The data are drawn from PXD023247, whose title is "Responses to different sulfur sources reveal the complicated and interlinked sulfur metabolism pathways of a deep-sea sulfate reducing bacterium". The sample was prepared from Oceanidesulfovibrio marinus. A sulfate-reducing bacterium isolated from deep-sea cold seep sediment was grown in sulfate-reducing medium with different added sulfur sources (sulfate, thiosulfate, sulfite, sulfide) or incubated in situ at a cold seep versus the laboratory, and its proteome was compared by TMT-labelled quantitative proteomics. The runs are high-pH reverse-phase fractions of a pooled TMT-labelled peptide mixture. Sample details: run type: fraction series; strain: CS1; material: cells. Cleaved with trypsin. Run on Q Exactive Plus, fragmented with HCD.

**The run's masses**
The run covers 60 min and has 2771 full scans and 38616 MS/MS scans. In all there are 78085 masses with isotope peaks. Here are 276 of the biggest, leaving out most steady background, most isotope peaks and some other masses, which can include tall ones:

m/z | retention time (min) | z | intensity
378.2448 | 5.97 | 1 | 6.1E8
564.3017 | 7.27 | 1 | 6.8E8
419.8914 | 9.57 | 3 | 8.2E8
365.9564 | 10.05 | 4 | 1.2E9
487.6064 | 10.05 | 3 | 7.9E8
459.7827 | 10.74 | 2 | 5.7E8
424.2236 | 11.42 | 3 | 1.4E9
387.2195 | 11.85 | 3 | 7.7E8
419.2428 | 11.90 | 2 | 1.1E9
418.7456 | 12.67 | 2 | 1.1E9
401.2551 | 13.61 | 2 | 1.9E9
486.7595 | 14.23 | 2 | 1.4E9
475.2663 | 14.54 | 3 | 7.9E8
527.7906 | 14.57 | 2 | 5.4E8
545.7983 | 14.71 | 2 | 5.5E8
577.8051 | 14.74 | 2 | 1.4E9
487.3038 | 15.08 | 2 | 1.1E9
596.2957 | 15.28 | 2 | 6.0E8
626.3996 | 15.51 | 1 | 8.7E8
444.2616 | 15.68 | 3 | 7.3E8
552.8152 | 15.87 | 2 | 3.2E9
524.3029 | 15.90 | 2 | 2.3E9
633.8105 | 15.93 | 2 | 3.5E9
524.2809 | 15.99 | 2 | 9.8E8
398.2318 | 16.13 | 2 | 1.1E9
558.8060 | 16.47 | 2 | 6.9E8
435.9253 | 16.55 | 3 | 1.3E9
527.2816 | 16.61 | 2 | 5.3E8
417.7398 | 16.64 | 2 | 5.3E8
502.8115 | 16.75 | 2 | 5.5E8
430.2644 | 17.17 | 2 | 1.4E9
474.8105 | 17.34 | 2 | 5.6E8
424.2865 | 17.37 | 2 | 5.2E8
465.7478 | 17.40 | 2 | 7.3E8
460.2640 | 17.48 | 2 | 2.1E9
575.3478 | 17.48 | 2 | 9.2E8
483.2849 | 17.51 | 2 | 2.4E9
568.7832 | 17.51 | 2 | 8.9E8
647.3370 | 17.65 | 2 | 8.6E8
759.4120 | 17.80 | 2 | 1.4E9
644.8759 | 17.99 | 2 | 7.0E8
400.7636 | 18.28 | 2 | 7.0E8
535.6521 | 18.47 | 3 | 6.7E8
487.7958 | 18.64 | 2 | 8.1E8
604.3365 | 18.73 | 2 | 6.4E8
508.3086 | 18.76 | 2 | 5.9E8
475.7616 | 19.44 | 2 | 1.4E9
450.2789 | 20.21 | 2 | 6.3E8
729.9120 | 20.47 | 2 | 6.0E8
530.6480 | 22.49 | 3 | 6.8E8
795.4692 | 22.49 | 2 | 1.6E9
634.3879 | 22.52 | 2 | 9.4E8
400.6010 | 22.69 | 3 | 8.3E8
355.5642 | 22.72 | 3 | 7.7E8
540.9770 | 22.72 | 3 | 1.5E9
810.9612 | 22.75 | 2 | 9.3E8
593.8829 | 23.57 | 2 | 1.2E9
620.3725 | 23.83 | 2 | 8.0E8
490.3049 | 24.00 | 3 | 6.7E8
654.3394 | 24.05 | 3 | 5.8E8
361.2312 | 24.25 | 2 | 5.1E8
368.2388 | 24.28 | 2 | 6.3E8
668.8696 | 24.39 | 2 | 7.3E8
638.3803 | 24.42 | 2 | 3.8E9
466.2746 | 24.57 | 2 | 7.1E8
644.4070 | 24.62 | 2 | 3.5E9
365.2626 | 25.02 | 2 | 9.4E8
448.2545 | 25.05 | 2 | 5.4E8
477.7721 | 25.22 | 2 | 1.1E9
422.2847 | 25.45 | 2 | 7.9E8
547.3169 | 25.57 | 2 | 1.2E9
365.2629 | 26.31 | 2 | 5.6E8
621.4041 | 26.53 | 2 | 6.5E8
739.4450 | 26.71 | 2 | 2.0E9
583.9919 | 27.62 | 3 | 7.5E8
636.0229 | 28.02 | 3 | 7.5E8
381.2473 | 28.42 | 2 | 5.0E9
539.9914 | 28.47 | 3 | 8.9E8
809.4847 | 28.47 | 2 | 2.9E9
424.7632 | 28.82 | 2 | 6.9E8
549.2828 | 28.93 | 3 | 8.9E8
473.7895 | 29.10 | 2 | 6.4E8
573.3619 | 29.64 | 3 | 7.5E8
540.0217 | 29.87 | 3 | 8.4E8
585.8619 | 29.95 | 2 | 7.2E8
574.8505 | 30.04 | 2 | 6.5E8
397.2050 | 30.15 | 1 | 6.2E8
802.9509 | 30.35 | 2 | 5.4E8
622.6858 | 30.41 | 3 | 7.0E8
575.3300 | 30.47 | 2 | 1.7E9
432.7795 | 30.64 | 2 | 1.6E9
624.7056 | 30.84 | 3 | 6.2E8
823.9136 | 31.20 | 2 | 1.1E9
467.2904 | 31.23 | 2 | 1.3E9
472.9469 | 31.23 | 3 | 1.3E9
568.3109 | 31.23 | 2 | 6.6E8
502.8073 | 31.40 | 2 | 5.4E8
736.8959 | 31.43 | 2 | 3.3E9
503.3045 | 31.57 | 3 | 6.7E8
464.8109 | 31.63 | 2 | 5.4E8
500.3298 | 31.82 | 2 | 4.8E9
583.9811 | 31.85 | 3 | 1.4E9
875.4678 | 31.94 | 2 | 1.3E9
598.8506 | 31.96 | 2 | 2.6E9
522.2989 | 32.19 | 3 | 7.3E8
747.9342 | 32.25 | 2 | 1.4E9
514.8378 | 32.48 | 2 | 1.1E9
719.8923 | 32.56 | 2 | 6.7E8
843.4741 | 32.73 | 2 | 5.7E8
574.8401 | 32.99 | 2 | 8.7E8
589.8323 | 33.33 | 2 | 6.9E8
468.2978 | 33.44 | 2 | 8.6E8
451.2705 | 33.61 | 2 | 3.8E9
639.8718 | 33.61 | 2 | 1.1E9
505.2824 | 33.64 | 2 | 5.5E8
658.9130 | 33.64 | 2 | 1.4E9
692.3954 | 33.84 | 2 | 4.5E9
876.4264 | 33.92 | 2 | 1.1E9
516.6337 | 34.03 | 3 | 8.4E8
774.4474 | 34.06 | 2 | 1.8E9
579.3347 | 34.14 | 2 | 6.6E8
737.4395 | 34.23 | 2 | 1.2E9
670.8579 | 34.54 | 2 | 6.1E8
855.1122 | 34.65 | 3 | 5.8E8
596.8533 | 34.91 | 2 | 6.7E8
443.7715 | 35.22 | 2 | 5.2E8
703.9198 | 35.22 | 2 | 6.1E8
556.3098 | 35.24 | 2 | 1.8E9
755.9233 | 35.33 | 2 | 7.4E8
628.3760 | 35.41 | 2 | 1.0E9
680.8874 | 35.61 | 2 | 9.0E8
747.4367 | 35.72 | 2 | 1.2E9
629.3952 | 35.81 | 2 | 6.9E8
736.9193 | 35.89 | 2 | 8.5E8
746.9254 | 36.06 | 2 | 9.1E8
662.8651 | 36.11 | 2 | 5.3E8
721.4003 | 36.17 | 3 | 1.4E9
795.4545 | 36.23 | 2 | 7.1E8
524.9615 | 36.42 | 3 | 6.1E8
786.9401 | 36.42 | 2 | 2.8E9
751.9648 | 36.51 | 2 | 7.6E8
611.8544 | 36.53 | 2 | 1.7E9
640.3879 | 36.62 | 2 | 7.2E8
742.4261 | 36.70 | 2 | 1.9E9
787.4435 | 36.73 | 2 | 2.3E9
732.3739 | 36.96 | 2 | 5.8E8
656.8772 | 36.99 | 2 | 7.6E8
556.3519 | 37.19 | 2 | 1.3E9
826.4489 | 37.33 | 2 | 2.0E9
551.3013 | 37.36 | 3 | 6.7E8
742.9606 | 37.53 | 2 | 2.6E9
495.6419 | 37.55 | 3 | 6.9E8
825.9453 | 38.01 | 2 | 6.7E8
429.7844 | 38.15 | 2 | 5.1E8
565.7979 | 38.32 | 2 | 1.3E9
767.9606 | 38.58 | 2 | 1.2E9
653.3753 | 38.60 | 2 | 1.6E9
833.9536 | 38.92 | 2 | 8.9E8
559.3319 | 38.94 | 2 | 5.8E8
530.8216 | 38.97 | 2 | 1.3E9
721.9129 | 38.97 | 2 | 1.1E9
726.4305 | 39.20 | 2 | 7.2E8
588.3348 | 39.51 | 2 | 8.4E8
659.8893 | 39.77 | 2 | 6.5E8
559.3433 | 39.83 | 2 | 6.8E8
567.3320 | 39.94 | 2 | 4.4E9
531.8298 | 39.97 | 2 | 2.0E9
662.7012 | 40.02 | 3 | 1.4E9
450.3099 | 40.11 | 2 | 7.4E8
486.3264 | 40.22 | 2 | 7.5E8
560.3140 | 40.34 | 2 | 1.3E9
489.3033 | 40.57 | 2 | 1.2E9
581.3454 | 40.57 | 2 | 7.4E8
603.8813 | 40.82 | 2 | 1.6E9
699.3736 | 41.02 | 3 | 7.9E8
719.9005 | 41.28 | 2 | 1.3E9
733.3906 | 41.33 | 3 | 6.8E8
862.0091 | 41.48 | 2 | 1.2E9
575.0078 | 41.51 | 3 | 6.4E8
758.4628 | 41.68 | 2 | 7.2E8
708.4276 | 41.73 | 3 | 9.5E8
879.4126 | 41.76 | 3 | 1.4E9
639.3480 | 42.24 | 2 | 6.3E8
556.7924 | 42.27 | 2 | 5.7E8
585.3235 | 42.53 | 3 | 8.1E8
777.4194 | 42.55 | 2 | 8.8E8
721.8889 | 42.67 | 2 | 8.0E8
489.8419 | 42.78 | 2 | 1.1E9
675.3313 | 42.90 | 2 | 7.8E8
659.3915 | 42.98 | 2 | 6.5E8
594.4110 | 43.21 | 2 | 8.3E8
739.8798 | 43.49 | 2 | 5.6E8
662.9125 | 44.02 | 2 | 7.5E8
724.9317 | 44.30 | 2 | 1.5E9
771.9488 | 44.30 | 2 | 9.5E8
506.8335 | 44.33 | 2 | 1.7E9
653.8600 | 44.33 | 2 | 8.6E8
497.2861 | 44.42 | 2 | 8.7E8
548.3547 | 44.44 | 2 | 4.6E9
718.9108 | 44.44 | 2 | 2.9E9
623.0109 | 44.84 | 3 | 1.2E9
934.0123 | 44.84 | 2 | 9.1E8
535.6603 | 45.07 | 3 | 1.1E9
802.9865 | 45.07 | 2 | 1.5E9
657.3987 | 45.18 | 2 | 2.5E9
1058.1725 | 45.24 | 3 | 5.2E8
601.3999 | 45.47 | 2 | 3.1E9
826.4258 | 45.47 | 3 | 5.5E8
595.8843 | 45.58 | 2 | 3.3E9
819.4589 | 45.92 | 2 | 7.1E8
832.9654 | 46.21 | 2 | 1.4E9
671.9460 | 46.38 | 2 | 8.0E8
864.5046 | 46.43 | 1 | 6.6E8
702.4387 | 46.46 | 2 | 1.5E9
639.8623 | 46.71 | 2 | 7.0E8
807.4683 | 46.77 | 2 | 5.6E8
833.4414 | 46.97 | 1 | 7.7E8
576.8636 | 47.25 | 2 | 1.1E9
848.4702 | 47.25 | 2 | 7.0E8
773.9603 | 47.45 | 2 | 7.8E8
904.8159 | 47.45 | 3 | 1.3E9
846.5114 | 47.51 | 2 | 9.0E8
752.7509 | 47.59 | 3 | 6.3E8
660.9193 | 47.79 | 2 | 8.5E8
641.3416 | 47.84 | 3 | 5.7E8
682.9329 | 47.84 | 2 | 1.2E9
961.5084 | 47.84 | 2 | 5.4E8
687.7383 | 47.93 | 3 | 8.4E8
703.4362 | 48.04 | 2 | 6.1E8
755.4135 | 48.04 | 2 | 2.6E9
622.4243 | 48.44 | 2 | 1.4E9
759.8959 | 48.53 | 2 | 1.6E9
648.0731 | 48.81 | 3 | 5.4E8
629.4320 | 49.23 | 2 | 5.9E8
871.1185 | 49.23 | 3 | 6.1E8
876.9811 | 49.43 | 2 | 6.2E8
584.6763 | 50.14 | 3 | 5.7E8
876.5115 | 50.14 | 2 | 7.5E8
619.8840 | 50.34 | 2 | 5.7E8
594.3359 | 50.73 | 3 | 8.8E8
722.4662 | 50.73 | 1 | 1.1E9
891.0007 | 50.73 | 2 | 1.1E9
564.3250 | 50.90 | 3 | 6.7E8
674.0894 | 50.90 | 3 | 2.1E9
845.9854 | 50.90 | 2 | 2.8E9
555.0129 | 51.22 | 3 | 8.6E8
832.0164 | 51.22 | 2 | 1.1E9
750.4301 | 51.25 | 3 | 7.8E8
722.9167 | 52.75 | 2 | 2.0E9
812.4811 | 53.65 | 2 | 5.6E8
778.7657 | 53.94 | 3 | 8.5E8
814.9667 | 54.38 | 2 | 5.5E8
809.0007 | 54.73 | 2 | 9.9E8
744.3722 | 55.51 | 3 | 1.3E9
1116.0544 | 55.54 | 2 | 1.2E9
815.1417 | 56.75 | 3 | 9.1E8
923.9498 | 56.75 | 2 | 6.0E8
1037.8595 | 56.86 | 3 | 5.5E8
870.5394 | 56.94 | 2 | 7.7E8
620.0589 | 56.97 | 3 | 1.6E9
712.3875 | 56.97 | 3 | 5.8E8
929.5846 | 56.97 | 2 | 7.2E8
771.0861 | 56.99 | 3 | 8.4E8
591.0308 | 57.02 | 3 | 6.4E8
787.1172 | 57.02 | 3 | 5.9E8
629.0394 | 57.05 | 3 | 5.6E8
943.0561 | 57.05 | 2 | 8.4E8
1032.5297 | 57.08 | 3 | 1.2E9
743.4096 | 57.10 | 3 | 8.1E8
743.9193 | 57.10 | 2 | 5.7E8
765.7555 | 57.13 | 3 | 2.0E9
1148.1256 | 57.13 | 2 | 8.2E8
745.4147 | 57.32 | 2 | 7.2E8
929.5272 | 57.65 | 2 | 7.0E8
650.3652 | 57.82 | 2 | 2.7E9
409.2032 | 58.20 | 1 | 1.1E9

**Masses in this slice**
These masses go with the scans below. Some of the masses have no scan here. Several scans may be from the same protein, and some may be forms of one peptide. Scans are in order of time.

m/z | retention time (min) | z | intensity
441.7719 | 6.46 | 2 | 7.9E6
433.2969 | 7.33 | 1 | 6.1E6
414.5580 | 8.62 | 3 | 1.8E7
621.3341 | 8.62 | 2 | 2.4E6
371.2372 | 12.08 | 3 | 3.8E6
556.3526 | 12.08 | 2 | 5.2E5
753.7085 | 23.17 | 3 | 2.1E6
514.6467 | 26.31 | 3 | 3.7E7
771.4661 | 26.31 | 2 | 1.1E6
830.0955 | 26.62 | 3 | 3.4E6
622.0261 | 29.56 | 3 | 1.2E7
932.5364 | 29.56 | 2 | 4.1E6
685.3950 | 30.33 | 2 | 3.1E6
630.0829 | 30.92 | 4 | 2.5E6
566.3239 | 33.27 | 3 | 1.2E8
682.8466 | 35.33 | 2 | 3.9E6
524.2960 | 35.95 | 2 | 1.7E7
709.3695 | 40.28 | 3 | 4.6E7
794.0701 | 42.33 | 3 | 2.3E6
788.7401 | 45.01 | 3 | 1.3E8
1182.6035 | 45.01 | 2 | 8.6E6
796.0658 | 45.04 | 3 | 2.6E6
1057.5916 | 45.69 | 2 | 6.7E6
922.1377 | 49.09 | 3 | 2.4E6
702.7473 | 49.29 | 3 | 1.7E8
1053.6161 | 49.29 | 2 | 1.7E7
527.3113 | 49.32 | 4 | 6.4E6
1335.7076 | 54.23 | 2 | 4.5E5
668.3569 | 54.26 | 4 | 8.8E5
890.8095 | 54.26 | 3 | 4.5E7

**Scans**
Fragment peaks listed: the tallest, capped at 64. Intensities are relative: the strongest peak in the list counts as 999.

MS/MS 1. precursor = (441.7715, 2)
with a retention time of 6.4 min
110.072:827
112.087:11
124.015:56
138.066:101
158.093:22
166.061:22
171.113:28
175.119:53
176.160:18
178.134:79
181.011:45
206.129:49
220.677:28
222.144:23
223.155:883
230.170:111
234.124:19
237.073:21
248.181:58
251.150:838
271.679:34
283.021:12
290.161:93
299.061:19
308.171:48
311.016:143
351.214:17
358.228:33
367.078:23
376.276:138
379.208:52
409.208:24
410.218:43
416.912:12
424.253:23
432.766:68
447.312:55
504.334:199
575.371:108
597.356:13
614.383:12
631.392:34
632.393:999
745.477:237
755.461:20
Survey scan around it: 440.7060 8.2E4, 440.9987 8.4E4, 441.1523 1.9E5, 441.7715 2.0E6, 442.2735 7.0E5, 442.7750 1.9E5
Match: HLGAGAK[+229.1629], almost certain, 99%
Source protein: Glyceraldehyde-3-phosphate dehydrogenase (gap, A0A6P1ZHM0)
Fragment assignments: y1 +K[+229.1629] 376.276, y2 +A 447.312, y3 +G 504.334, y4 +A 575.371, y5 +G 632.393, y6 +L 745.477, b2 +HL 251.150, b3 +G 308.171, b4 +A 379.208, b3-H2O 290.161, a2 223.155, a4 351.214, p-H2O^2 432.766, int LG 171.113, imm. H 110.072, intact tag 230.170

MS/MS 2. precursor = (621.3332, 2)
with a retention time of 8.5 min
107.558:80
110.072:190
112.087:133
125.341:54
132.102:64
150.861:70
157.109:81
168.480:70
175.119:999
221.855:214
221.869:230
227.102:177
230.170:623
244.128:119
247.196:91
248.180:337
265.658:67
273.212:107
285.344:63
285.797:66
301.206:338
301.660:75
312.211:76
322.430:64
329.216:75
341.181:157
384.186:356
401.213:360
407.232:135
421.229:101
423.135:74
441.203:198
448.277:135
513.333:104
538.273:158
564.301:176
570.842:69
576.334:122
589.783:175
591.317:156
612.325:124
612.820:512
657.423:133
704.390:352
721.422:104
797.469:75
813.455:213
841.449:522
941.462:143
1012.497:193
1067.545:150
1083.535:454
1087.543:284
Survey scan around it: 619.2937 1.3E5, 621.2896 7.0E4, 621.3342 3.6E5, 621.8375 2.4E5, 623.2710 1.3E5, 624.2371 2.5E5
Match: [+229.1629]-AFQQHPER, almost certain, 98%
Source protein: Aspartoacylase (E8L03_20120, A0ABX6NN76)
Fragment assignments: y1 +R 175.119, y3 +PE 401.213, y4 +H 538.273, y7 +FQQ 941.462, b1 +[+229.1629]-A 301.206, b2 +F 448.277, b3 +Q 576.334, b4 +Q 704.390, b5 +H 841.449, b5^2 421.229, b7 +PE 1067.545, y1-H2O 157.109, y3-NH3 384.186, a1 273.212, a5 813.455, p-H2O^2 612.325, p-NH3^2 612.820, int PE 227.102, imm. H 110.072, imm. R-NH3 112.087, intact tag 230.170

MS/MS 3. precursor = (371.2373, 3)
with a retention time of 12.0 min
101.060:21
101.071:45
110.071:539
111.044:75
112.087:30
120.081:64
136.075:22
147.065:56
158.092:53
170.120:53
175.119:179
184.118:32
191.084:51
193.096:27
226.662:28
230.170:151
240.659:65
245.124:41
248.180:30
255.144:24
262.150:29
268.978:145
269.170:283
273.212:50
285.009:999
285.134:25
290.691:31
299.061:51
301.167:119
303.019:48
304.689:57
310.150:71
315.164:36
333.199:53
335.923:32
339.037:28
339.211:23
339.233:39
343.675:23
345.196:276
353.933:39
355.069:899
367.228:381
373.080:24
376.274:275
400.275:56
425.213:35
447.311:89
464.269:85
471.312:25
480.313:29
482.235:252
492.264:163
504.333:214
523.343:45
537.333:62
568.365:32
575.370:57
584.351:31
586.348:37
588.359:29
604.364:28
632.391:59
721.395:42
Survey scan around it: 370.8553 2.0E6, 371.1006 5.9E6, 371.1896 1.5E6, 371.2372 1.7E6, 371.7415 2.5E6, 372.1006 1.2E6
Against scan 1, the neutral mass is about 229.16 Da heavier. The peaks in common include scan 1's y1, y2, y3, y4 and y5. Shifted by that mass: scan 1's b2 to 480.313, b3 to 537.333.
Match: [+229.1629]-HLGAGAK[+229.1629], almost certain, 99%
Source protein: Glyceraldehyde-3-phosphate dehydrogenase (gap, A0A6P1ZHM0)
Fragment assignments: y1 +K[+229.1629] 376.274, y2 +A 447.311, y3 +G 504.333, y4 +A 575.370, y5 +G 632.391, b1 +[+229.1629]-H 367.228, b1^2 184.118, b2 +L 480.313, b2^2 240.659, b3 +G 537.333, b3^2 269.170, b4^2 +A 304.689, b5^2 +G 333.199, a1 339.233, imm. H 110.071, intact tag 230.170

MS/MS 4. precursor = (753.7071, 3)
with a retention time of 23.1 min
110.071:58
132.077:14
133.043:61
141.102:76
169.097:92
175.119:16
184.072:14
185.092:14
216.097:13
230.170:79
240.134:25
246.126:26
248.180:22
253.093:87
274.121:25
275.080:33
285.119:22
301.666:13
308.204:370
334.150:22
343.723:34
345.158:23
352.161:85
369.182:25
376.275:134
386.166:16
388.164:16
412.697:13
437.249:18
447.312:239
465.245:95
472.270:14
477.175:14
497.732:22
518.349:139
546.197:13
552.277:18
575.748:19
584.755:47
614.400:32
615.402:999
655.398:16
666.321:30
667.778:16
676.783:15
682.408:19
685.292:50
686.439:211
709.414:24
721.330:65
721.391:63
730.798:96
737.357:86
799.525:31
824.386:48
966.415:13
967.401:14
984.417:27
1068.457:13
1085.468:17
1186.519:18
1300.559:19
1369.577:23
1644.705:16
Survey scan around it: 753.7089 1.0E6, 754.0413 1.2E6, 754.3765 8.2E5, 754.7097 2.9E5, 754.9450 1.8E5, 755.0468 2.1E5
Match: HDVISNASC[+57.0215]TTNC[+57.0215]LAPAAK[+229.1629], almost certain, 99%
Source protein: Glyceraldehyde-3-phosphate dehydrogenase (gap, A0A6P1ZHM0)
Fragment assignments: y1 +K[+229.1629] 376.275, y2 +A 447.312, y3 +A 518.349, y4 +P 615.402, y4^2 308.204, y5 +A 686.439, y5^2 343.723, y6 +L 799.525, b2 +HD 253.093, b3 +V 352.161, b4 +I 465.245, b5 +S 552.277, b6 +N 666.321, b7 +A 737.357, b7^2 369.182, b8 +S 824.386, b8^2 412.697, b9 +C[+57.0215] 984.417, b10 +T 1085.468, b11 +T 1186.519, b12 +N 1300.559, b13^2 +C[+57.0215] 730.798, b15 +LA 1644.705, b3-H2O 334.150, b9-H2O 966.415, b9-NH3 967.401, b11-H2O^2 584.755, a4 437.249, int AP-CO 141.102, int AP 169.097, int TN 216.097, int APA 240.134, int C[+57.0215]L-CO 246.126, int C[+57.0215]L 274.121, int NC[+57.0215] 275.080, int C[+57.0215]LA 345.158, int NC[+57.0215]L 388.164, int C[+57.0215]TTN 477.175, imm. H 110.071, imm. C(cam) 133.043, intact tag 230.170

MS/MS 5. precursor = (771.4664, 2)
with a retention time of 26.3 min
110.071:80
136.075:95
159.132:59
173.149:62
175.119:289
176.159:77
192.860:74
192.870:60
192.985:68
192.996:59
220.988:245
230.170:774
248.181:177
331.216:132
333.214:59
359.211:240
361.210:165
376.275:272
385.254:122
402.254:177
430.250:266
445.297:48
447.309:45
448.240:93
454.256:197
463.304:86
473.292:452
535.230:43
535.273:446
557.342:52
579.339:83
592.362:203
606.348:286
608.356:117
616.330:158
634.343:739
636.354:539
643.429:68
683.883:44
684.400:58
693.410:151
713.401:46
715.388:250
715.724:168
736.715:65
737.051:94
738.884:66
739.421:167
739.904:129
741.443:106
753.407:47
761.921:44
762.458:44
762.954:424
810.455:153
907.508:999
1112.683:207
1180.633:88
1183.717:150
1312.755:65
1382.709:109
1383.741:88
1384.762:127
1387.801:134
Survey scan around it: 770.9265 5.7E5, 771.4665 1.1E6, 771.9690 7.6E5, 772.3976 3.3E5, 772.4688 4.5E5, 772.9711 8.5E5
Match: [+229.1629]-EAPC[+57.0215]LK[+229.1629]PIR, highly likely, 90%
Source protein: Uncharacterized protein (E8L03_15310, A0ABX6NHV0)
Fragment assignments: y1 +R 175.119, y3 +PI 385.254, y7 1112.683, y8 +A 1183.717, y8^2 592.362, b1 +[+229.1629]-E 359.211, b2 +A 430.250, b6^2 579.339, b8^2 +PI 684.400, a1 331.216, a2 402.254, p-H2O^2 762.458, p-NH3^2 762.954, intact tag 230.170

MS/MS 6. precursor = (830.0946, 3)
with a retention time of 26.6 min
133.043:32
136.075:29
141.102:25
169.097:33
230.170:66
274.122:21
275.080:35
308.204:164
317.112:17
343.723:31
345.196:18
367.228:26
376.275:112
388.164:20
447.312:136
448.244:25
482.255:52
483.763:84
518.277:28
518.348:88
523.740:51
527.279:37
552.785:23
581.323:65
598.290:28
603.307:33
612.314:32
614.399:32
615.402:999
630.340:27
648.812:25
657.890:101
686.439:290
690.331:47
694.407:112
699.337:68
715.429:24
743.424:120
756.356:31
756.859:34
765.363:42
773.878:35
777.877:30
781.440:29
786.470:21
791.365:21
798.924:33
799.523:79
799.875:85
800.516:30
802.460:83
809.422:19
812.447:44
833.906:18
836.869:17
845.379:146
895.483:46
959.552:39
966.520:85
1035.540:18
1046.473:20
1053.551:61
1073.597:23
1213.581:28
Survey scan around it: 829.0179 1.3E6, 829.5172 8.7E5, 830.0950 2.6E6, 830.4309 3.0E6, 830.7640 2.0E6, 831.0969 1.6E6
Against scan 4, the neutral mass is about 229.16 Da heavier. The peaks in common include that scan's y1, y2, y3, y4, y4^2, y5, y5^2 and y6. Moved by the same mass: that scan's b2 to 482.255, b3 to 581.323, b4 to 694.407, b5 to 781.440, b6 to 895.483.
Match: [+229.1629]-HDVISNASC[+57.0215]TTNC[+57.0215]LAPAAK[+229.1629], almost certain, 99%
Source protein: Glyceraldehyde-3-phosphate dehydrogenase (gap, A0A6P1ZHM0)
Fragment assignments: y1 +K[+229.1629] 376.275, y2 +A 447.312, y3 +A 518.348, y4 +P 615.402, y4^2 308.204, y5 +A 686.439, y5^2 343.723, y6 +L 799.523, y7 +C[+57.0215] 959.552, y8 +N 1073.597, b1 +[+229.1629]-H 367.228, b2 +D 482.255, b3 +V 581.323, b4 +I 694.407, b5 +S 781.440, b6 +N 895.483, b6^2 448.244, b7 +A 966.520, b7^2 483.763, b8 +S 1053.551, b8^2 527.279, b9 +C[+57.0215] 1213.581, b12^2 +TTN 765.363, b13^2 +C[+57.0215] 845.379, b8-H2O 1035.540, b8-H2O^2 518.277, b9-H2O^2 598.290, b10-H2O^2 648.812, b11-H2O^2 699.337, b12-H2O^2 756.356, b13-NH3^2 836.869, int AP-CO 141.102, int AP 169.097, int C[+57.0215]L 274.122, int NC[+57.0215] 275.080, int NC[+57.0215]L 388.164, imm. C(cam) 133.043, intact tag 230.170, b12-H2O^2 iso1 756.859

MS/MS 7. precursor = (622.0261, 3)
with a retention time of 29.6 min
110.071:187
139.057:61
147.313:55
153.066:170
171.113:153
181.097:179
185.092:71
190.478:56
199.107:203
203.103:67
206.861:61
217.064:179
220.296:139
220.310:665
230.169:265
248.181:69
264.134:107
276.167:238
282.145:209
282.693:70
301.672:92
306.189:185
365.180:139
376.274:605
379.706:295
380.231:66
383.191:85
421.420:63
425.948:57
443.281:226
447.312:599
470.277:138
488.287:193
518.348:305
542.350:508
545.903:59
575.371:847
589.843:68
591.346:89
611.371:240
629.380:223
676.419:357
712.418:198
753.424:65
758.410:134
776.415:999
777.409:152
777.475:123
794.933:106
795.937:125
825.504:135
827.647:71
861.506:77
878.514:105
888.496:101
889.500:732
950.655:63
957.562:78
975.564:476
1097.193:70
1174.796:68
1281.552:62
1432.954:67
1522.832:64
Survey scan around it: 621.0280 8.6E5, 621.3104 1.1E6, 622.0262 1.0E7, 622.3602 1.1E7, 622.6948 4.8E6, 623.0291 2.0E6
Match: [+229.1629]-AAAVSM[+15.9949]IPTTTGAAK[+229.1629], almost certain, 99%
Source protein: Glyceraldehyde-3-phosphate dehydrogenase (gap, A0A6P1ZHM0)
Fragment assignments: y1 +K[+229.1629] 376.274, y2 +A 447.312, y3 +A 518.348, y4 +G 575.371, y5 +T 676.419, y7 +TT 878.514, y8 +P 975.564, y8^2 488.287, b3 +[+229.1629]-AAA 443.281, b4 +V 542.350, b5 +S 629.380, b6 +M[+15.9949] 776.415, b7 +I 889.500, y6-H2O^2 380.231, y8-H2O 957.562, b5-H2O 611.371, b6-CH4SO 712.418, b6-H2O 758.410, b7-CH4SO 825.504, a7 861.506, int AV 171.113, int PT-H2O 181.097, int TT-H2O 185.092, int PT 199.107, int TT 203.103, intact tag 230.169

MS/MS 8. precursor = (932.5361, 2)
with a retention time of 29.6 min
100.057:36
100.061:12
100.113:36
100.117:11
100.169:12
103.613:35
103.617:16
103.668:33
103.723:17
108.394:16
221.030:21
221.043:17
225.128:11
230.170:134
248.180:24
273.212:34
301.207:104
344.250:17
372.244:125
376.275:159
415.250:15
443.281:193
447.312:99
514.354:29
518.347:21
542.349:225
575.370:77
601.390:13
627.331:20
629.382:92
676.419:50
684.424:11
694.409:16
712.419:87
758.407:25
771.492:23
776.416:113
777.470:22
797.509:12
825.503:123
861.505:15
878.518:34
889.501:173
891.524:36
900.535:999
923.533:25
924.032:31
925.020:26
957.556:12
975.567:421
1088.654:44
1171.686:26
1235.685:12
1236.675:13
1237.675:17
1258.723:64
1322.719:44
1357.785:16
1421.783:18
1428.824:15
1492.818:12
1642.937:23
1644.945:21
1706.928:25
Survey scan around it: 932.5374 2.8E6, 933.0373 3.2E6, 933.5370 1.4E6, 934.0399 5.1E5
Same neutral mass as scan 7, in a different charge state and at about the same time. Shared peaks include that scan's b7, y1, y2, y3, y4, y5, y7 and y8.
Match: [+229.1629]-AAAVSM[+15.9949]IPTTTGAAK[+229.1629], almost certain, 99%
Source protein: Glyceraldehyde-3-phosphate dehydrogenase (gap, A0A6P1ZHM0)
Fragment assignments: y1 +K[+229.1629] 376.275, y2 +A 447.312, y3 +A 518.347, y4 +G 575.370, y5 +T 676.419, y6 +T 777.470, y7 +T 878.518, y8 +P 975.567, y9 +I 1088.654, y10 +M[+15.9949] 1235.685, y11 +S 1322.719, y12 +V 1421.783, y13 +A 1492.818, b1 +[+229.1629]-A 301.207, b2 +A 372.244, b3 +A 443.281, b4 +V 542.349, b5 +S 629.382, b6 +M[+15.9949] 776.416, b7 +I 889.501, y8-H2O 957.556, y10-CH4SO 1171.686, y11-CH4SO 1258.723, y12-CH4SO 1357.785, y13-CH4SO 1428.824, b6-CH4SO 712.419, b6-H2O 758.407, b7-CH4SO 825.503, a1 273.212, a2 344.250, a4 514.354, a5 601.390, a7 861.505, p-CH4SO^2 900.535, p-H2O^2 923.533, intact tag 230.170, p-H2O^2 iso1 924.032

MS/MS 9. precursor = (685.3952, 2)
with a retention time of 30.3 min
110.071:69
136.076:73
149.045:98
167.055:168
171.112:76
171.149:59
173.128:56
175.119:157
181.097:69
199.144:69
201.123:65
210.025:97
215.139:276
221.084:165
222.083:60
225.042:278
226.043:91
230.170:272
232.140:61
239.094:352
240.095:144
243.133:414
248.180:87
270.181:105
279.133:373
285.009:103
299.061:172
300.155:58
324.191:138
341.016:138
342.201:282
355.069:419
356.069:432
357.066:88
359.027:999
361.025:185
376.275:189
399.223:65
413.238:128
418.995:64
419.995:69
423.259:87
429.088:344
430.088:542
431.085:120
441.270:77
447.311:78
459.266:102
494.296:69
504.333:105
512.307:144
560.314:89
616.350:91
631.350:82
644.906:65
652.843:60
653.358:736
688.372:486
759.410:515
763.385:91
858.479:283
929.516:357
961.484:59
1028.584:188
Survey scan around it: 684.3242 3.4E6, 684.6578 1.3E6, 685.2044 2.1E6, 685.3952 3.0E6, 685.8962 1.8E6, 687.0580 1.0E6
Match: EIVVAVAGATGAVGR, almost certain, 99%
Source protein: Aspartate-semialdehyde dehydrogenase (asd, A0A6P1ZPW2)
Fragment assignments: y1 +R 175.119, y2 +G 232.140, y5 +GAV 459.266, y6 +T 560.314, y7 +A 631.350, y8 +G 688.372, y9 +A 759.410, y10 +V 858.479, y11 +A 929.516, y12 +V 1028.584, b2 +EI 243.133, b3 +V 342.201, b4 +V 441.270, b5 +A 512.307, b3-H2O 324.191, b4-H2O 423.259, b5-H2O 494.296, a2 215.139, int VVA 270.181

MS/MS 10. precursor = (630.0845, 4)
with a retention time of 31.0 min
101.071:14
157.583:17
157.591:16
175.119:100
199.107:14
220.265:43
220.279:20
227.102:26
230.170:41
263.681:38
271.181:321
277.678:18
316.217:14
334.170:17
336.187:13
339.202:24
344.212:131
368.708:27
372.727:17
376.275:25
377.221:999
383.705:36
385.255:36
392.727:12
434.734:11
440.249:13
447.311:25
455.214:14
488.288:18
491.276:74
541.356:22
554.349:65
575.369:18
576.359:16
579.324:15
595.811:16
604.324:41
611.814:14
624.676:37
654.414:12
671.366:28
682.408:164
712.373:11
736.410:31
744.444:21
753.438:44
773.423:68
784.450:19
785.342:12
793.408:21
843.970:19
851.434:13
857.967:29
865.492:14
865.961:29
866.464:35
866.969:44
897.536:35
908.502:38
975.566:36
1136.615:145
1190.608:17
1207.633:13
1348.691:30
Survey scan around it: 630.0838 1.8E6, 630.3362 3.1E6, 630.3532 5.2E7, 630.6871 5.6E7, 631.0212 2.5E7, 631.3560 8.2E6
Match: no confident match
Part of the spectrum fits: [+229.1629]-NPLQPEIDPDRPIR (3+), giving y1 175.119, y3 385.255, y4 541.356, b3 554.349, b4 682.408, y6 753.438, b6 908.502, b8 1136.615, b10 1348.691

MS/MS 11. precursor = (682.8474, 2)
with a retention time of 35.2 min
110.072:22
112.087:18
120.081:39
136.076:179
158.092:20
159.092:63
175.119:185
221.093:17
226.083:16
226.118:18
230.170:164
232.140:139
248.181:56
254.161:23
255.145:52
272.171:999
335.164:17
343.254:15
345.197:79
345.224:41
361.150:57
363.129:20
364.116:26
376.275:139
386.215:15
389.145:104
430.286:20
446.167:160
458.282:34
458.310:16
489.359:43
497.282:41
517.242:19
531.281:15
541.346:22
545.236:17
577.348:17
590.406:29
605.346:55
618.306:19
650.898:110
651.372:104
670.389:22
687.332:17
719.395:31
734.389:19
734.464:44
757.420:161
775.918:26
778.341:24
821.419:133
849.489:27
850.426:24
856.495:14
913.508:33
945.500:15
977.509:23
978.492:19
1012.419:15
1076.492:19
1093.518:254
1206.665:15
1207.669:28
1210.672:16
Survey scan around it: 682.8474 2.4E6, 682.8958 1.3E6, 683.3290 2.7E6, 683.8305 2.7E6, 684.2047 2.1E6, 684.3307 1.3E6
Match: [+229.1629]-DLFNMQDPR, almost certain, 99%
Source protein: Aspartate-semialdehyde dehydrogenase (asd, A0A6P1ZPW2)
Fragment assignments: y1 +R 175.119, y2 +P 272.171, b1 +[+229.1629]-D 345.197, b2 +L 458.282, b3 +F 605.346, b4 +N 719.395, b5 +M 850.426, b6 +Q 978.492, b7 +D 1093.518, y1-NH3 158.092, y2-H2O 254.161, y2-NH3 255.145, b7-NH3 1076.492, a2 430.286, imm. R-NH3 112.087, imm. F 120.081, intact tag 230.170

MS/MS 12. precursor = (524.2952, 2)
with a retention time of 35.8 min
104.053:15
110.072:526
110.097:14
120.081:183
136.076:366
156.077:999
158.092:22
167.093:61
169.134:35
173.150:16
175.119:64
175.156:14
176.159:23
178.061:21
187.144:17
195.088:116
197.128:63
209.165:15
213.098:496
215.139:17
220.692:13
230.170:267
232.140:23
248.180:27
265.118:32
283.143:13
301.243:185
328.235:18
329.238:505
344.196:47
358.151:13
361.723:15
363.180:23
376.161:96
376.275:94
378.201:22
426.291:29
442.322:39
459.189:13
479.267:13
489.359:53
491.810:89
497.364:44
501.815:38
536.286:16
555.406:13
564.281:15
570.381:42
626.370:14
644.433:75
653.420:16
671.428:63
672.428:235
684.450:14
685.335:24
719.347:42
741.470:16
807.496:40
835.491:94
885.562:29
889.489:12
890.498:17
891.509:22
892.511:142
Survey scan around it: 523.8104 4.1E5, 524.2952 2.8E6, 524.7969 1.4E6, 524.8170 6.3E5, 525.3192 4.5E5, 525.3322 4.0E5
Match: [+229.1629]-VPVFYGH, highly likely, 90%
Source protein: Aspartate-semialdehyde dehydrogenase (asd, A0A6P1ZPW2)
Fragment assignments: y1 +H 156.077, y2 +G 213.098, y3 +Y 376.161, y6 +PVF 719.347, b1 +[+229.1629]-V 329.238, b2 +P 426.291, b4 +VF 672.428, b5 +Y 835.491, b6 +G 892.511, y2-H2O 195.088, y3-H2O 358.151, a1 301.243, a3 497.364, a4 644.433, a5 807.496, int PV-CO 169.134, int PV 197.128, int PVF 344.196, int PVFYG 564.281, imm. H 110.072, imm. F 120.081, imm. Y 136.076, intact tag 230.170

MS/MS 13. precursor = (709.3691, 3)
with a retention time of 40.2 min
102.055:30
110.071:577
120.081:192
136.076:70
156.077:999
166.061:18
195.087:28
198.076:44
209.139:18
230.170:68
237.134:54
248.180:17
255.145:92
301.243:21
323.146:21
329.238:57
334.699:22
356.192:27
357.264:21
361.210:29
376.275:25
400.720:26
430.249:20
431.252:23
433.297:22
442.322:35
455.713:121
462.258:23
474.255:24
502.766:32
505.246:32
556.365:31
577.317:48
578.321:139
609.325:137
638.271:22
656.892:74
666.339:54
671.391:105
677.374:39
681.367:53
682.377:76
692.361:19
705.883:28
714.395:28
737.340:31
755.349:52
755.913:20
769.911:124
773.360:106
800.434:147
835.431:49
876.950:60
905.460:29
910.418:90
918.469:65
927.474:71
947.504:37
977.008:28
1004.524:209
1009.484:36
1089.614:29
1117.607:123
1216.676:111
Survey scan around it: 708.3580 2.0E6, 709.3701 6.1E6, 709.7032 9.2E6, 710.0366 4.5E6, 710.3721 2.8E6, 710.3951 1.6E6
Match: [+229.1629]-VLNDEFGIVHGQMTTVH, almost certain, 99%
Source protein: Glyceraldehyde-3-phosphate dehydrogenase (gap, A0A6P1ZHM0)
Fragment assignments: y1 +H 156.077, y2 +V 255.145, y3 +T 356.192, y7 773.360, y8 +H 910.418, y8^2 455.713, y9 +V 1009.484, y9^2 505.246, b1 +[+229.1629]-V 329.238, b2 +L 442.322, b3 +N 556.365, b4 +D 671.391, b5 +E 800.434, b6 +F 947.504, b7 +G 1004.524, b8 +I 1117.607, b9 +V 1216.676, b10^2 +H 677.374, b11^2 +G 705.883, b12^2 +Q 769.911, b13^2 +M 835.431, y2-H2O 237.134, y7-H2O 755.349, b14-H2O^2 876.950, b15-H2O^2 927.474, b16-H2O^2 977.008, a1 301.243, a8 1089.614, int HG 195.087, int HGQ 323.146, imm. E 102.055, imm. H 110.071, imm. F 120.081, intact tag 230.170

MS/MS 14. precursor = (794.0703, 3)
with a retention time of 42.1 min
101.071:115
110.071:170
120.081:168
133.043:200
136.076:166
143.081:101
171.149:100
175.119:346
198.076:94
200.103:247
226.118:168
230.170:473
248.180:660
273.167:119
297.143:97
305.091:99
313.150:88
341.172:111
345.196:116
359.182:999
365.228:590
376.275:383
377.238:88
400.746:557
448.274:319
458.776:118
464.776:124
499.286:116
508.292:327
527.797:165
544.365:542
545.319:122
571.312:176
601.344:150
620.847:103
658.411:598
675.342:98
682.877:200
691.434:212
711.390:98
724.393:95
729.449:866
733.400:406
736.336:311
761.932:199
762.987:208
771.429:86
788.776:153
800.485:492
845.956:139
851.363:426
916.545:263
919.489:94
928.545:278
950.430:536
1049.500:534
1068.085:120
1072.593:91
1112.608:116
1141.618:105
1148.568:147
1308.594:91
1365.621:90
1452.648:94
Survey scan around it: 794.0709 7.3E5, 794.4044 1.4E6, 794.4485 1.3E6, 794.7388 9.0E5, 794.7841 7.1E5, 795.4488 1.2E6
Match: [+229.1629]-FAPIAAQSGC[+57.0215]VVVDNSSAW[+15.9949]R, more likely than not, 70%
Source protein: Aspartate-semialdehyde dehydrogenase (asd, A0A6P1ZPW2), if the peptide is right
Fragment assignments: y1 +R 175.119, y6 736.336, y7 +D 851.363, y8 +V 950.430, y9 +V 1049.500, y10 +V 1148.568, y11 +C[+57.0215] 1308.594, y12 +G 1365.621, y13 +S 1452.648, b1 +[+229.1629]-F 377.238, b2 +A 448.274, b4 +PI 658.411, b5 +A 729.449, b6 +A 800.485, b7 +Q 928.545, b9 +SG 1072.593, y2-H2O 359.182, int SGC[+57.0215] 305.091, imm. Q 101.071, imm. F 120.081, imm. C(cam) 133.043, intact tag 230.170

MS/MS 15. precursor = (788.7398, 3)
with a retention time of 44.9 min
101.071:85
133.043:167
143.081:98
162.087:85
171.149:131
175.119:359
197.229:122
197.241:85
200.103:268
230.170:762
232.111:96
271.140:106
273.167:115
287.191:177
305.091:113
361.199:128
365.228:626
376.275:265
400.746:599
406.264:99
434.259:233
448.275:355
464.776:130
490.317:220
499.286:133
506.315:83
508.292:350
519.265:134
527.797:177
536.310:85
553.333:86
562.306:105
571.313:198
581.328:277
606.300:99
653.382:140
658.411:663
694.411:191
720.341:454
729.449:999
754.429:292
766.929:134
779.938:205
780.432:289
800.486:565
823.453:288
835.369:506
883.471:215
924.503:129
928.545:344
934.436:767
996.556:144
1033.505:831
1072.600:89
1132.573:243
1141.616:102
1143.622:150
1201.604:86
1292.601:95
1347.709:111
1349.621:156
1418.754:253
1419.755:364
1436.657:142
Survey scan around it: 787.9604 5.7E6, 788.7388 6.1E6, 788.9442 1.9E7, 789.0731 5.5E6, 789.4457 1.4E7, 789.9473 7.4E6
Match: [+229.1629]-FAPIAAQSGC[+57.0215]VVVDNSSAWR, almost certain, 99%
Source protein: Aspartate-semialdehyde dehydrogenase (asd, A0A6P1ZPW2)
Fragment assignments: y1 +R 175.119, y2 +W 361.199, y4 +SA 519.265, y5 +S 606.300, y6 +N 720.341, y7 +D 835.369, y8 +V 934.436, y9 +V 1033.505, y10 +V 1132.573, y11 +C[+57.0215] 1292.601, y12 +G 1349.621, y13 +S 1436.657, b2 +[+229.1629]-FA 448.275, b4 +PI 658.411, b5 +A 729.449, b6 +A 800.486, b7 +Q 928.545, b9 +SG 1072.600, int AA 143.081, int AQ 200.103, int AAQ 271.140, int SGC[+57.0215] 305.091, imm. Q 101.071, imm. C(cam) 133.043, intact tag 230.170
Probable second peptide in the scan: [+229.1629]-GFFLETYNK[+229.1629] (2+), giving y1 376.275, b2 434.259, y2 490.317, b3 581.328, y3 653.382, b4 694.411, y4 754.429, b5 823.453, y5 883.471, b6 924.503, y6 996.556, y7 1143.622, b8 1201.604

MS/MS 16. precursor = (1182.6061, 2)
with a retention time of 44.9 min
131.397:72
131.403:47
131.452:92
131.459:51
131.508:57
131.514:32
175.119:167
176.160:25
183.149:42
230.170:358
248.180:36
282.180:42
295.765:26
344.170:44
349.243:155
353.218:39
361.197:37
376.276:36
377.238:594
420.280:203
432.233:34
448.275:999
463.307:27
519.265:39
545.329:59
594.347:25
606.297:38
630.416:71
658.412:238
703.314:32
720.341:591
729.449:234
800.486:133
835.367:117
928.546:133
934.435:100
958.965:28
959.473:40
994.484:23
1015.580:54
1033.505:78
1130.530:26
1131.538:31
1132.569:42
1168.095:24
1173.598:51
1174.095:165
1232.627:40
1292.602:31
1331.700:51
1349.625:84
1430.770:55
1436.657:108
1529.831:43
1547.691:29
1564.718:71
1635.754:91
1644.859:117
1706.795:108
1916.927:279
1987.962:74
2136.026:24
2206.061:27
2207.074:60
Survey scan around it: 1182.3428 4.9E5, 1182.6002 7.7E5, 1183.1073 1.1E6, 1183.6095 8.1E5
The same neutral mass as scan 15, at another charge and at about the same time. Recurring here: that scan's y6, y7, y8, y9, y10, y11, y12 and y13.
Match: [+229.1629]-FAPIAAQSGC[+57.0215]VVVDNSSAWR, almost certain, 99%
Source protein: Aspartate-semialdehyde dehydrogenase (asd, A0A6P1ZPW2)
Fragment assignments: y1 +R 175.119, y2 +W 361.197, y3 +A 432.233, y4 +S 519.265, y5 +S 606.297, y6 +N 720.341, y7 +D 835.367, y8 +V 934.435, y9 +V 1033.505, y10 +V 1132.569, y11 +C[+57.0215] 1292.602, y12 +G 1349.625, y13 +S 1436.657, y14 +Q 1564.718, y15 +A 1635.754, y16 +A 1706.795, y18 +PI 1916.927, y18^2 958.965, y19 +A 1987.962, y19^2 994.484, b1 +[+229.1629]-F 377.238, b2 +A 448.275, b3 +P 545.329, b4 +I 658.412, b5 +A 729.449, b6 +A 800.486, b7 +Q 928.546, b8 +S 1015.580, b10 +GC[+57.0215] 1232.627, b11 +V 1331.700, b12 +V 1430.770, b13 +V 1529.831, b14 +D 1644.859, y2-NH3 344.170, y6-NH3 703.314, y14-NH3 1547.691, a1 349.243, a2 420.280, a4 630.416, p-H2O^2 1173.598, p-NH3^2 1174.095, int API 282.180, int APIA 353.218, intact tag 230.170, y18^2 iso1 959.473

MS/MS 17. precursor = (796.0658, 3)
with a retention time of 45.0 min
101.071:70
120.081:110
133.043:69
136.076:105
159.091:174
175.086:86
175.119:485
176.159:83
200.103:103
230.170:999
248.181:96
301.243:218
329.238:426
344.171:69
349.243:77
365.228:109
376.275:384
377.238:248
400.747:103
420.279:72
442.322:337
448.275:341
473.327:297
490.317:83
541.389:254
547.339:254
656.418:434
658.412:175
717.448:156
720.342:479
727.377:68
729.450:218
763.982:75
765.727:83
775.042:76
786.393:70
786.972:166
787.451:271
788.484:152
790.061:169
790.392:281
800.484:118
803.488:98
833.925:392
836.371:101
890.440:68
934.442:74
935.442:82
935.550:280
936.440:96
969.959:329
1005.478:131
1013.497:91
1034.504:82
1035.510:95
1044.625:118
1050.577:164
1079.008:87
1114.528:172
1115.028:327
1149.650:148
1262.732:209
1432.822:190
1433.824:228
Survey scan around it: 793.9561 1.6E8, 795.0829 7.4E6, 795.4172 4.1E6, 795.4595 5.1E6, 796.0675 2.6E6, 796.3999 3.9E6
Match: [+229.1629]-FAPIAAQSGC[+57.0215]VVVDNSSAWR with a sodium ion in place of a proton (+21.982 Da) (unlocalised), about even, 40%
Source protein: Aspartate-semialdehyde dehydrogenase (asd, A0A6P1ZPW2), if the peptide is right
Fragment assignments: y1 +R 175.119, y6 720.342, y18^2 969.959, y19^2 +A 1005.478, b1 +[+229.1629]-F 377.238, b2 +A 448.275, b4 +PI 658.412, b5 +A 729.450, b6 +A 800.484, y2-NH3 344.171, a1 349.243, a2 420.279, p-H2O^3 790.061, p-NH3^3 790.392, imm. Q 101.071, imm. F 120.081, imm. C(cam) 133.043, imm. W 159.091, intact tag 230.170

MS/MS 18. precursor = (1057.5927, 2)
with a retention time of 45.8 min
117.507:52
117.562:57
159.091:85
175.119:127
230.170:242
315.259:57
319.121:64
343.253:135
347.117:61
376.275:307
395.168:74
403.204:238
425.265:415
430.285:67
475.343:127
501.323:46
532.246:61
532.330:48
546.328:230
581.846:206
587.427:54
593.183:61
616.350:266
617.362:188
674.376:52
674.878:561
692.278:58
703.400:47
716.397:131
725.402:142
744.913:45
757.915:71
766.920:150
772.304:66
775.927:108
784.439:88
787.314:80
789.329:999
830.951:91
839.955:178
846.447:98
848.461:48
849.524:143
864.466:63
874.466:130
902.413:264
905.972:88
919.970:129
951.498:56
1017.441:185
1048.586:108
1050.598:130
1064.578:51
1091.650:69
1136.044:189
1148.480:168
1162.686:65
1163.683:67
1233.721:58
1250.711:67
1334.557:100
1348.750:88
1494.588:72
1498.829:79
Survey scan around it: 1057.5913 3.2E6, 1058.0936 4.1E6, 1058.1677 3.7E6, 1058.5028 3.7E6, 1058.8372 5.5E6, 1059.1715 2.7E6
Match: [+229.1629]-LSADTFSLGGSSSSIVK[+229.1629], almost certain, 99%
Source protein: Aspartate carbamoyltransferase (pyrB, A0ABX6NJ78)
Fragment assignments: y1 +K[+229.1629] 376.275, y2 +V 475.343, y6 849.524, y9 +GGS 1050.598, y10 +L 1163.683, y11 +S 1250.711, y13 +TF 1498.829, b1 +[+229.1629]-L 343.253, b2 +S 430.285, b3 +A 501.323, b4 +D 616.350, b6 +TF 864.466, b7 +S 951.498, b8 +L 1064.578, b6-H2O 846.447, a1 315.259, p-H2O^2 1048.586, int GSSS 319.121, intact tag 230.170
Probable second peptide in the scan: [+229.1629]-K[+229.1629]FDIEAADTTQC[+57.0215]WMDIPC[+57.0215]EGGNR (3+), giving y1 175.119, y4 403.204, y5 532.246, y6 692.278, y7 789.329, y8 902.413, y9 1017.441, b5 1091.650, y10 1148.480, b6 1162.686, b7 1233.721, y11 1334.557, b8 1348.750, y12 1494.588

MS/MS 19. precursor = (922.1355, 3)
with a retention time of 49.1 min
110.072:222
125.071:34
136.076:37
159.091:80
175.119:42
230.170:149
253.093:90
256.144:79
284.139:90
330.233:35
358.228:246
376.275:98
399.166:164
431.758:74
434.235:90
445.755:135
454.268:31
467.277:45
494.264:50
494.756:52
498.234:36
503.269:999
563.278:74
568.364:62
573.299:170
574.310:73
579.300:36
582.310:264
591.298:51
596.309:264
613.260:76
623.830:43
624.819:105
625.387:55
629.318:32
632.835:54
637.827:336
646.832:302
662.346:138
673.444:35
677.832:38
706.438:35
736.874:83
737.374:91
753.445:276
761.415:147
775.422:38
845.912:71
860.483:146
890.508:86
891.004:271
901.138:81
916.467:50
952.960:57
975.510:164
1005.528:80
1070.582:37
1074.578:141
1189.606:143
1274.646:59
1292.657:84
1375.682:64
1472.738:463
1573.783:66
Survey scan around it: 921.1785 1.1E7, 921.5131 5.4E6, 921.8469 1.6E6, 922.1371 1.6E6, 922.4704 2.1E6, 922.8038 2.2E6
Match: [+229.1629]-QPLGQHDWTPWDVDVVVETTGR, almost certain, 99%
Source protein: Glyceraldehyde-3-phosphate dehydrogenase (gap, A0A6P1ZHM0)
Fragment assignments: y1 +R 175.119, y4 +TTG 434.235, y5 +E 563.278, y6 +V 662.346, y7 +V 761.415, y8 +V 860.483, y9 +D 975.510, y10 +V 1074.578, y11 +D 1189.606, y12 +W 1375.682, y13 +P 1472.738, y13^2 736.874, y14 +T 1573.783, b1 +[+229.1629]-Q 358.228, b3 +PL 568.364, b4 +G 625.387, b5 +Q 753.445, b6 +H 890.508, b6^2 445.755, b7 +D 1005.528, b7^2 503.269, b8^2 +W 596.309, b9 +T 1292.657, b9^2 646.832, b12^2 +PWD 845.912, b14^2 +VD 952.960, b7-H2O^2 494.264, b7-NH3^2 494.756, b9-H2O 1274.646, b9-H2O^2 637.827, a1 330.233, p-NH3^3 916.467, int HD 253.093, int PW-CO 256.144, int PW 284.139, int PWD 399.166, int PWDV 498.234, int PWDVD 613.260, imm. H 110.072, imm. W 159.091, intact tag 230.170, y13^2 iso1 737.374

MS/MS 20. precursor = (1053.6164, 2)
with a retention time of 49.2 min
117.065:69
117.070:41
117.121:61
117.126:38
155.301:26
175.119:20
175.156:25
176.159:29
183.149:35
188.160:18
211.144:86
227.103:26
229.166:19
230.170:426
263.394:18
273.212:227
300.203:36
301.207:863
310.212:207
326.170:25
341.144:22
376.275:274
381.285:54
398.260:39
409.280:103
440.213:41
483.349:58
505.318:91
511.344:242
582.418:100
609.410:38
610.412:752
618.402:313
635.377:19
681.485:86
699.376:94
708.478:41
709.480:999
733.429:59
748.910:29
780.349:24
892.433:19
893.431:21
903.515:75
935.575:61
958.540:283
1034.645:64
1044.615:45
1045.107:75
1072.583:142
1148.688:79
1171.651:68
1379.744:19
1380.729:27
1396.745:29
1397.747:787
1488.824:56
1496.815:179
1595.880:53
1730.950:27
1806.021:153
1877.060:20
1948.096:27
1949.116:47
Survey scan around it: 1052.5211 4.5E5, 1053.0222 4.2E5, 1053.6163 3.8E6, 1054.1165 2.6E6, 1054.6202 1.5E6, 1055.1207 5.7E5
Match: [+229.1629]-APLVVPEVNPQDLEK[+229.1629], almost certain, 99%
Source protein: Aspartate-semialdehyde dehydrogenase (asd, A0A6P1ZPW2)
Fragment assignments: y1 +K[+229.1629] 376.275, y2 +E 505.318, y3 +L 618.402, y4 +D 733.429, y6 +PQ 958.540, y7 +N 1072.583, y8 +V 1171.651, y10 +PE 1397.747, y10^2 699.376, y11 +V 1496.815, y11^2 748.910, y12 +V 1595.880, y14 +PL 1806.021, y14^2 903.515, b1 +[+229.1629]-A 301.207, b2 +P 398.260, b3 +L 511.344, b4 +V 610.412, b5 +V 709.480, b7 +PE 935.575, b8 +V 1034.645, b9 +N 1148.688, b12 +PQD 1488.824, b14 +LE 1730.950, y10-H2O 1379.744, y10-NH3 1380.729, a1 273.212, a3 483.349, a4 582.418, a5 681.485, p-H2O^2 1044.615, p-NH3^2 1045.107, int PL-CO 183.149, int PL 211.144, int PE 227.103, int PLV 310.212, int VPE 326.170, int PQD 341.144, int PLVV 409.280, int PEVN 440.213, int PLVVPE 635.377, intact tag 230.170

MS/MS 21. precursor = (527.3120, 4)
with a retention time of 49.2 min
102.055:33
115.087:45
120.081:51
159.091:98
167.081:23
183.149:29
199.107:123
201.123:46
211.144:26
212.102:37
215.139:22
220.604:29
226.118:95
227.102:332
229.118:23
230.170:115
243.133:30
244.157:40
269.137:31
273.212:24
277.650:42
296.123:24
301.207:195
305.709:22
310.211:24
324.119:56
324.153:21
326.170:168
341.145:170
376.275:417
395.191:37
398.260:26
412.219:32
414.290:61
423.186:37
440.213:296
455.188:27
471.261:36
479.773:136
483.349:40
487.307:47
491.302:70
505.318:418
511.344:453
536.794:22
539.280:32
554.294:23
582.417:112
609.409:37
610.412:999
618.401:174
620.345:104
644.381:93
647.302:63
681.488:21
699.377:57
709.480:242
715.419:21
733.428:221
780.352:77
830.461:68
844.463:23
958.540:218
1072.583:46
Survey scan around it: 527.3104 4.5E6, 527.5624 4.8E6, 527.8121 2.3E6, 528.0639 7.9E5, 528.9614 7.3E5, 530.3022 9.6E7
Same neutral mass as scan 20, in a different charge state and at about the same time. Recurring here: that scan's b5, y1, y2, y3, y4, y6, y7 and y10^2.
Match: [+229.1629]-APLVVPEVNPQDLEK[+229.1629], almost certain, 99%
Source protein: Aspartate-semialdehyde dehydrogenase (asd, A0A6P1ZPW2)
Fragment assignments: y1 +K[+229.1629] 376.275, y2 +E 505.318, y3 +L 618.401, y4 +D 733.428, y6 +PQ 958.540, y6^2 479.773, y7 +N 1072.583, y7^2 536.794, y10^2 +PEV 699.377, b1 +[+229.1629]-A 301.207, b2 +P 398.260, b3 +L 511.344, b4 +V 610.412, b5 +V 709.480, y2-H2O 487.307, y2-H2O^2 244.157, y4-H2O 715.419, y5-NH3 844.463, y6-NH3^2 471.261, a1 273.212, a3 483.349, a4 582.417, a5 681.488, int PL-CO 183.149, int PE-CO 199.107, int EV-CO 201.123, int PL 211.144, int NP 212.102, int LE-CO 215.139, int PQ 226.118, int PE 227.102, int EV 229.118, int LE 243.133, int PLV 310.211, int VPE 326.170, int PQD 341.145, int PEVN 440.213, int NPQD 455.188, imm. E 102.055, intact tag 230.170

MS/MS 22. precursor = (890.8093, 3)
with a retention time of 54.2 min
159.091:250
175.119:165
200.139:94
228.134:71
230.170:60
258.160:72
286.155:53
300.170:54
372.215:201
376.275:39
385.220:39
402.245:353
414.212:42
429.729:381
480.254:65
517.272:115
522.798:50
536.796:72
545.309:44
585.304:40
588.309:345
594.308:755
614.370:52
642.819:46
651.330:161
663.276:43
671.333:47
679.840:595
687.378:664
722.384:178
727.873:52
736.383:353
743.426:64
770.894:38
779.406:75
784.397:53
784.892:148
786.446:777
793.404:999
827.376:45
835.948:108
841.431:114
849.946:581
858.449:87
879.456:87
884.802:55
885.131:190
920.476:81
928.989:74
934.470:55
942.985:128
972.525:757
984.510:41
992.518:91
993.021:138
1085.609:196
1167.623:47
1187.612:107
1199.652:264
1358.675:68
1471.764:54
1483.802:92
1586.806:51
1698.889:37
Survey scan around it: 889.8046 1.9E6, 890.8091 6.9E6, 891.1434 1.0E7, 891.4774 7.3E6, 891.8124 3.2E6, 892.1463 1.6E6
Match: [+229.1629]-IREDDTIDNGLNLWVVADNLR, almost certain, 99%
Source protein: Aspartate-semialdehyde dehydrogenase (asd, A0A6P1ZPW2)
Fragment assignments: y1 +R 175.119, y3 +NL 402.245, y4 +D 517.272, y5 +A 588.309, y6 +V 687.378, y7 +V 786.446, y8 +W 972.525, y9 +L 1085.609, y10 +N 1199.652, y13 +NGL 1483.802, b4 743.426, b4^2 372.215, b5 +D 858.449, b5^2 429.729, b6^2 +T 480.254, b7^2 +I 536.796, b8 +D 1187.612, b8^2 594.308, b9^2 +N 651.330, b10 +G 1358.675, b10^2 679.840, b11 +L 1471.764, b11^2 736.383, b12^2 +N 793.404, b13 +L 1698.889, b13^2 849.946, b14^2 +W 942.985, b15^2 +V 992.518, y3-NH3 385.220, b5-NH3 841.431, b8-H2O^2 585.304, b9-NH3^2 642.819, b10-NH3^2 671.333, b11-NH3^2 727.873, b12-H2O^2 784.397, b12-NH3^2 784.892, b14-NH3^2 934.470, p-H2O^3 884.802, p-NH3^3 885.131, int LN-CO 200.139, int LN 228.134, int WV-CO 258.160, int WV 286.155, int LW 300.170, int NLW 414.212, imm. W 159.091, intact tag 230.170, b15^2 iso1 993.021

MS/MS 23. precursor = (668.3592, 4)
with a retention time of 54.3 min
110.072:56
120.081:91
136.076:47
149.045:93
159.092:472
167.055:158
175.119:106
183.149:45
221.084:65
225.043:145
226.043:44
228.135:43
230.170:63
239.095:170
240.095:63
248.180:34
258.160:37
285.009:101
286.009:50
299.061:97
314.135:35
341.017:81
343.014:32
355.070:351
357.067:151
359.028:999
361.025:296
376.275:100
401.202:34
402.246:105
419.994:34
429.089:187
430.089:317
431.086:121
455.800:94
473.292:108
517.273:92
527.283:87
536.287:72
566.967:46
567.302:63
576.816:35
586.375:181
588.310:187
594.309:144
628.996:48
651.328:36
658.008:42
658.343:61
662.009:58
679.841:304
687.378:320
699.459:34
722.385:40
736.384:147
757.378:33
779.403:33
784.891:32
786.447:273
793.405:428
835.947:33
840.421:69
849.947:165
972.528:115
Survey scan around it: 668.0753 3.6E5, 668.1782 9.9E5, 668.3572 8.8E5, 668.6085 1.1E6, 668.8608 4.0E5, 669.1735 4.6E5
Same neutral mass as scan 22, at another charge and at about the same time. The peaks in common include scan 22's b13^2, y1, y3, y4, y5, y6, y7 and y8.
Match: [+229.1629]-IREDDTIDNGLNLWVVADNLR, almost certain, 99%
Source protein: Aspartate-semialdehyde dehydrogenase (asd, A0A6P1ZPW2)
Fragment assignments: y1 +R 175.119, y3 +NL 402.246, y4 +D 517.273, y5 +A 588.310, y6 +V 687.378, y7 +V 786.447, y8 +W 972.528, b8^2 594.309, b9^2 +N 651.328, b10^2 +G 679.841, b11^2 +L 736.384, b12^2 +N 793.405, b13^2 +L 849.947, b12-NH3^2 784.891, imm. W 159.092, intact tag 230.170

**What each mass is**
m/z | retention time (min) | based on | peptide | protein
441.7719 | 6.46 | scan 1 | HLGAGAK[+229.1629] | gap
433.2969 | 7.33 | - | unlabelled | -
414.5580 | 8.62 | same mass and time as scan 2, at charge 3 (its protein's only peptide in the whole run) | [+229.1629]-AFQQHPER | Aspartoacylase (A0ABX6NN76) (rests on one peptide)
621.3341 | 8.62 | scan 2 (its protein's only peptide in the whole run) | [+229.1629]-AFQQHPER | Aspartoacylase (A0ABX6NN76) (rests on one peptide)
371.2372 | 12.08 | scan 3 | [+229.1629]-HLGAGAK[+229.1629] | gap
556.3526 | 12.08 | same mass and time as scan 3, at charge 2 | [+229.1629]-HLGAGAK[+229.1629] | gap
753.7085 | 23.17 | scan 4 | HDVISNASC[+57.0215]TTNC[+57.0215]LAPAAK[+229.1629] | gap
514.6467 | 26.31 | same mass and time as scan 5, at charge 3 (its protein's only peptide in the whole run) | [+229.1629]-EAPC[+57.0215]LK[+229.1629]PIR | Uncharacterized protein (A0ABX6NHV0) (rests on one peptide)
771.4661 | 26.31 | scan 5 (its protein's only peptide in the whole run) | [+229.1629]-EAPC[+57.0215]LK[+229.1629]PIR | Uncharacterized protein (A0ABX6NHV0) (rests on one peptide)
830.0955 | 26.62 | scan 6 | [+229.1629]-HDVISNASC[+57.0215]TTNC[+57.0215]LAPAAK[+229.1629] | gap
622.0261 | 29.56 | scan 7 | [+229.1629]-AAAVSM[+15.9949]IPTTTGAAK[+229.1629] | gap
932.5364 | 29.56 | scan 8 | [+229.1629]-AAAVSM[+15.9949]IPTTTGAAK[+229.1629] | gap
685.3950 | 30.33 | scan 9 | EIVVAVAGATGAVGR | asd
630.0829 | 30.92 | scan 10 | unlabelled | -
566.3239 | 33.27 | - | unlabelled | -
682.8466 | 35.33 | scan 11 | [+229.1629]-DLFNMQDPR | asd
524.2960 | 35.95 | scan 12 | [+229.1629]-VPVFYGH | asd
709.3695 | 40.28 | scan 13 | [+229.1629]-VLNDEFGIVHGQMTTVH | gap
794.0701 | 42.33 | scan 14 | [+229.1629]-FAPIAAQSGC[+57.0215]VVVDNSSAW[+15.9949]R (uncertain) | asd, if the peptide is right
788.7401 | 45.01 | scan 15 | [+229.1629]-FAPIAAQSGC[+57.0215]VVVDNSSAWR | asd
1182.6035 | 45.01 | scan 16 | [+229.1629]-FAPIAAQSGC[+57.0215]VVVDNSSAWR | asd
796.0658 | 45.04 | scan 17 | [+229.1629]-FAPIAAQSGC[+57.0215]VVVDNSSAWR + a sodium ion in place of a proton (+21.982 Da) (site open) (only a guess) | asd, if the peptide is right
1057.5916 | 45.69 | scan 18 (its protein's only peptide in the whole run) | [+229.1629]-LSADTFSLGGSSSSIVK[+229.1629] | pyrB (rests on one peptide)
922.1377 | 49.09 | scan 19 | [+229.1629]-QPLGQHDWTPWDVDVVVETTGR | gap
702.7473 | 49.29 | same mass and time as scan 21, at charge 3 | [+229.1629]-APLVVPEVNPQDLEK[+229.1629] | asd
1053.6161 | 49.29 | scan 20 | [+229.1629]-APLVVPEVNPQDLEK[+229.1629] | asd
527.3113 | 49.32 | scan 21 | [+229.1629]-APLVVPEVNPQDLEK[+229.1629] | asd
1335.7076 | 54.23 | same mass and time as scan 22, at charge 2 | [+229.1629]-IREDDTIDNGLNLWVVADNLR | asd
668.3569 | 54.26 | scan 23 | [+229.1629]-IREDDTIDNGLNLWVVADNLR | asd
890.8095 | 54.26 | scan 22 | [+229.1629]-IREDDTIDNGLNLWVVADNLR | asd

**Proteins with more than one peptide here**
- Scans 1, 3, 4, 6, 7, 8, 13 and 19: 5 peptides of Glyceraldehyde-3-phosphate dehydrogenase (gap, A0A6P1ZHM0). These scans cover residues 76-97, 107-113, 142-177 and 198-212 of its 332 residues.
- Scans 9, 11, 12, 15, 16, 20, 21, 22 and 23: 6 peptides of Aspartate-semialdehyde dehydrogenase (asd, A0A6P1ZPW2). These scans cover residues 5-19, 83-102, 107-121, 177-185, 238-244 and 299-319 of its 348 residues. Scans 14 and 17 may belong here too.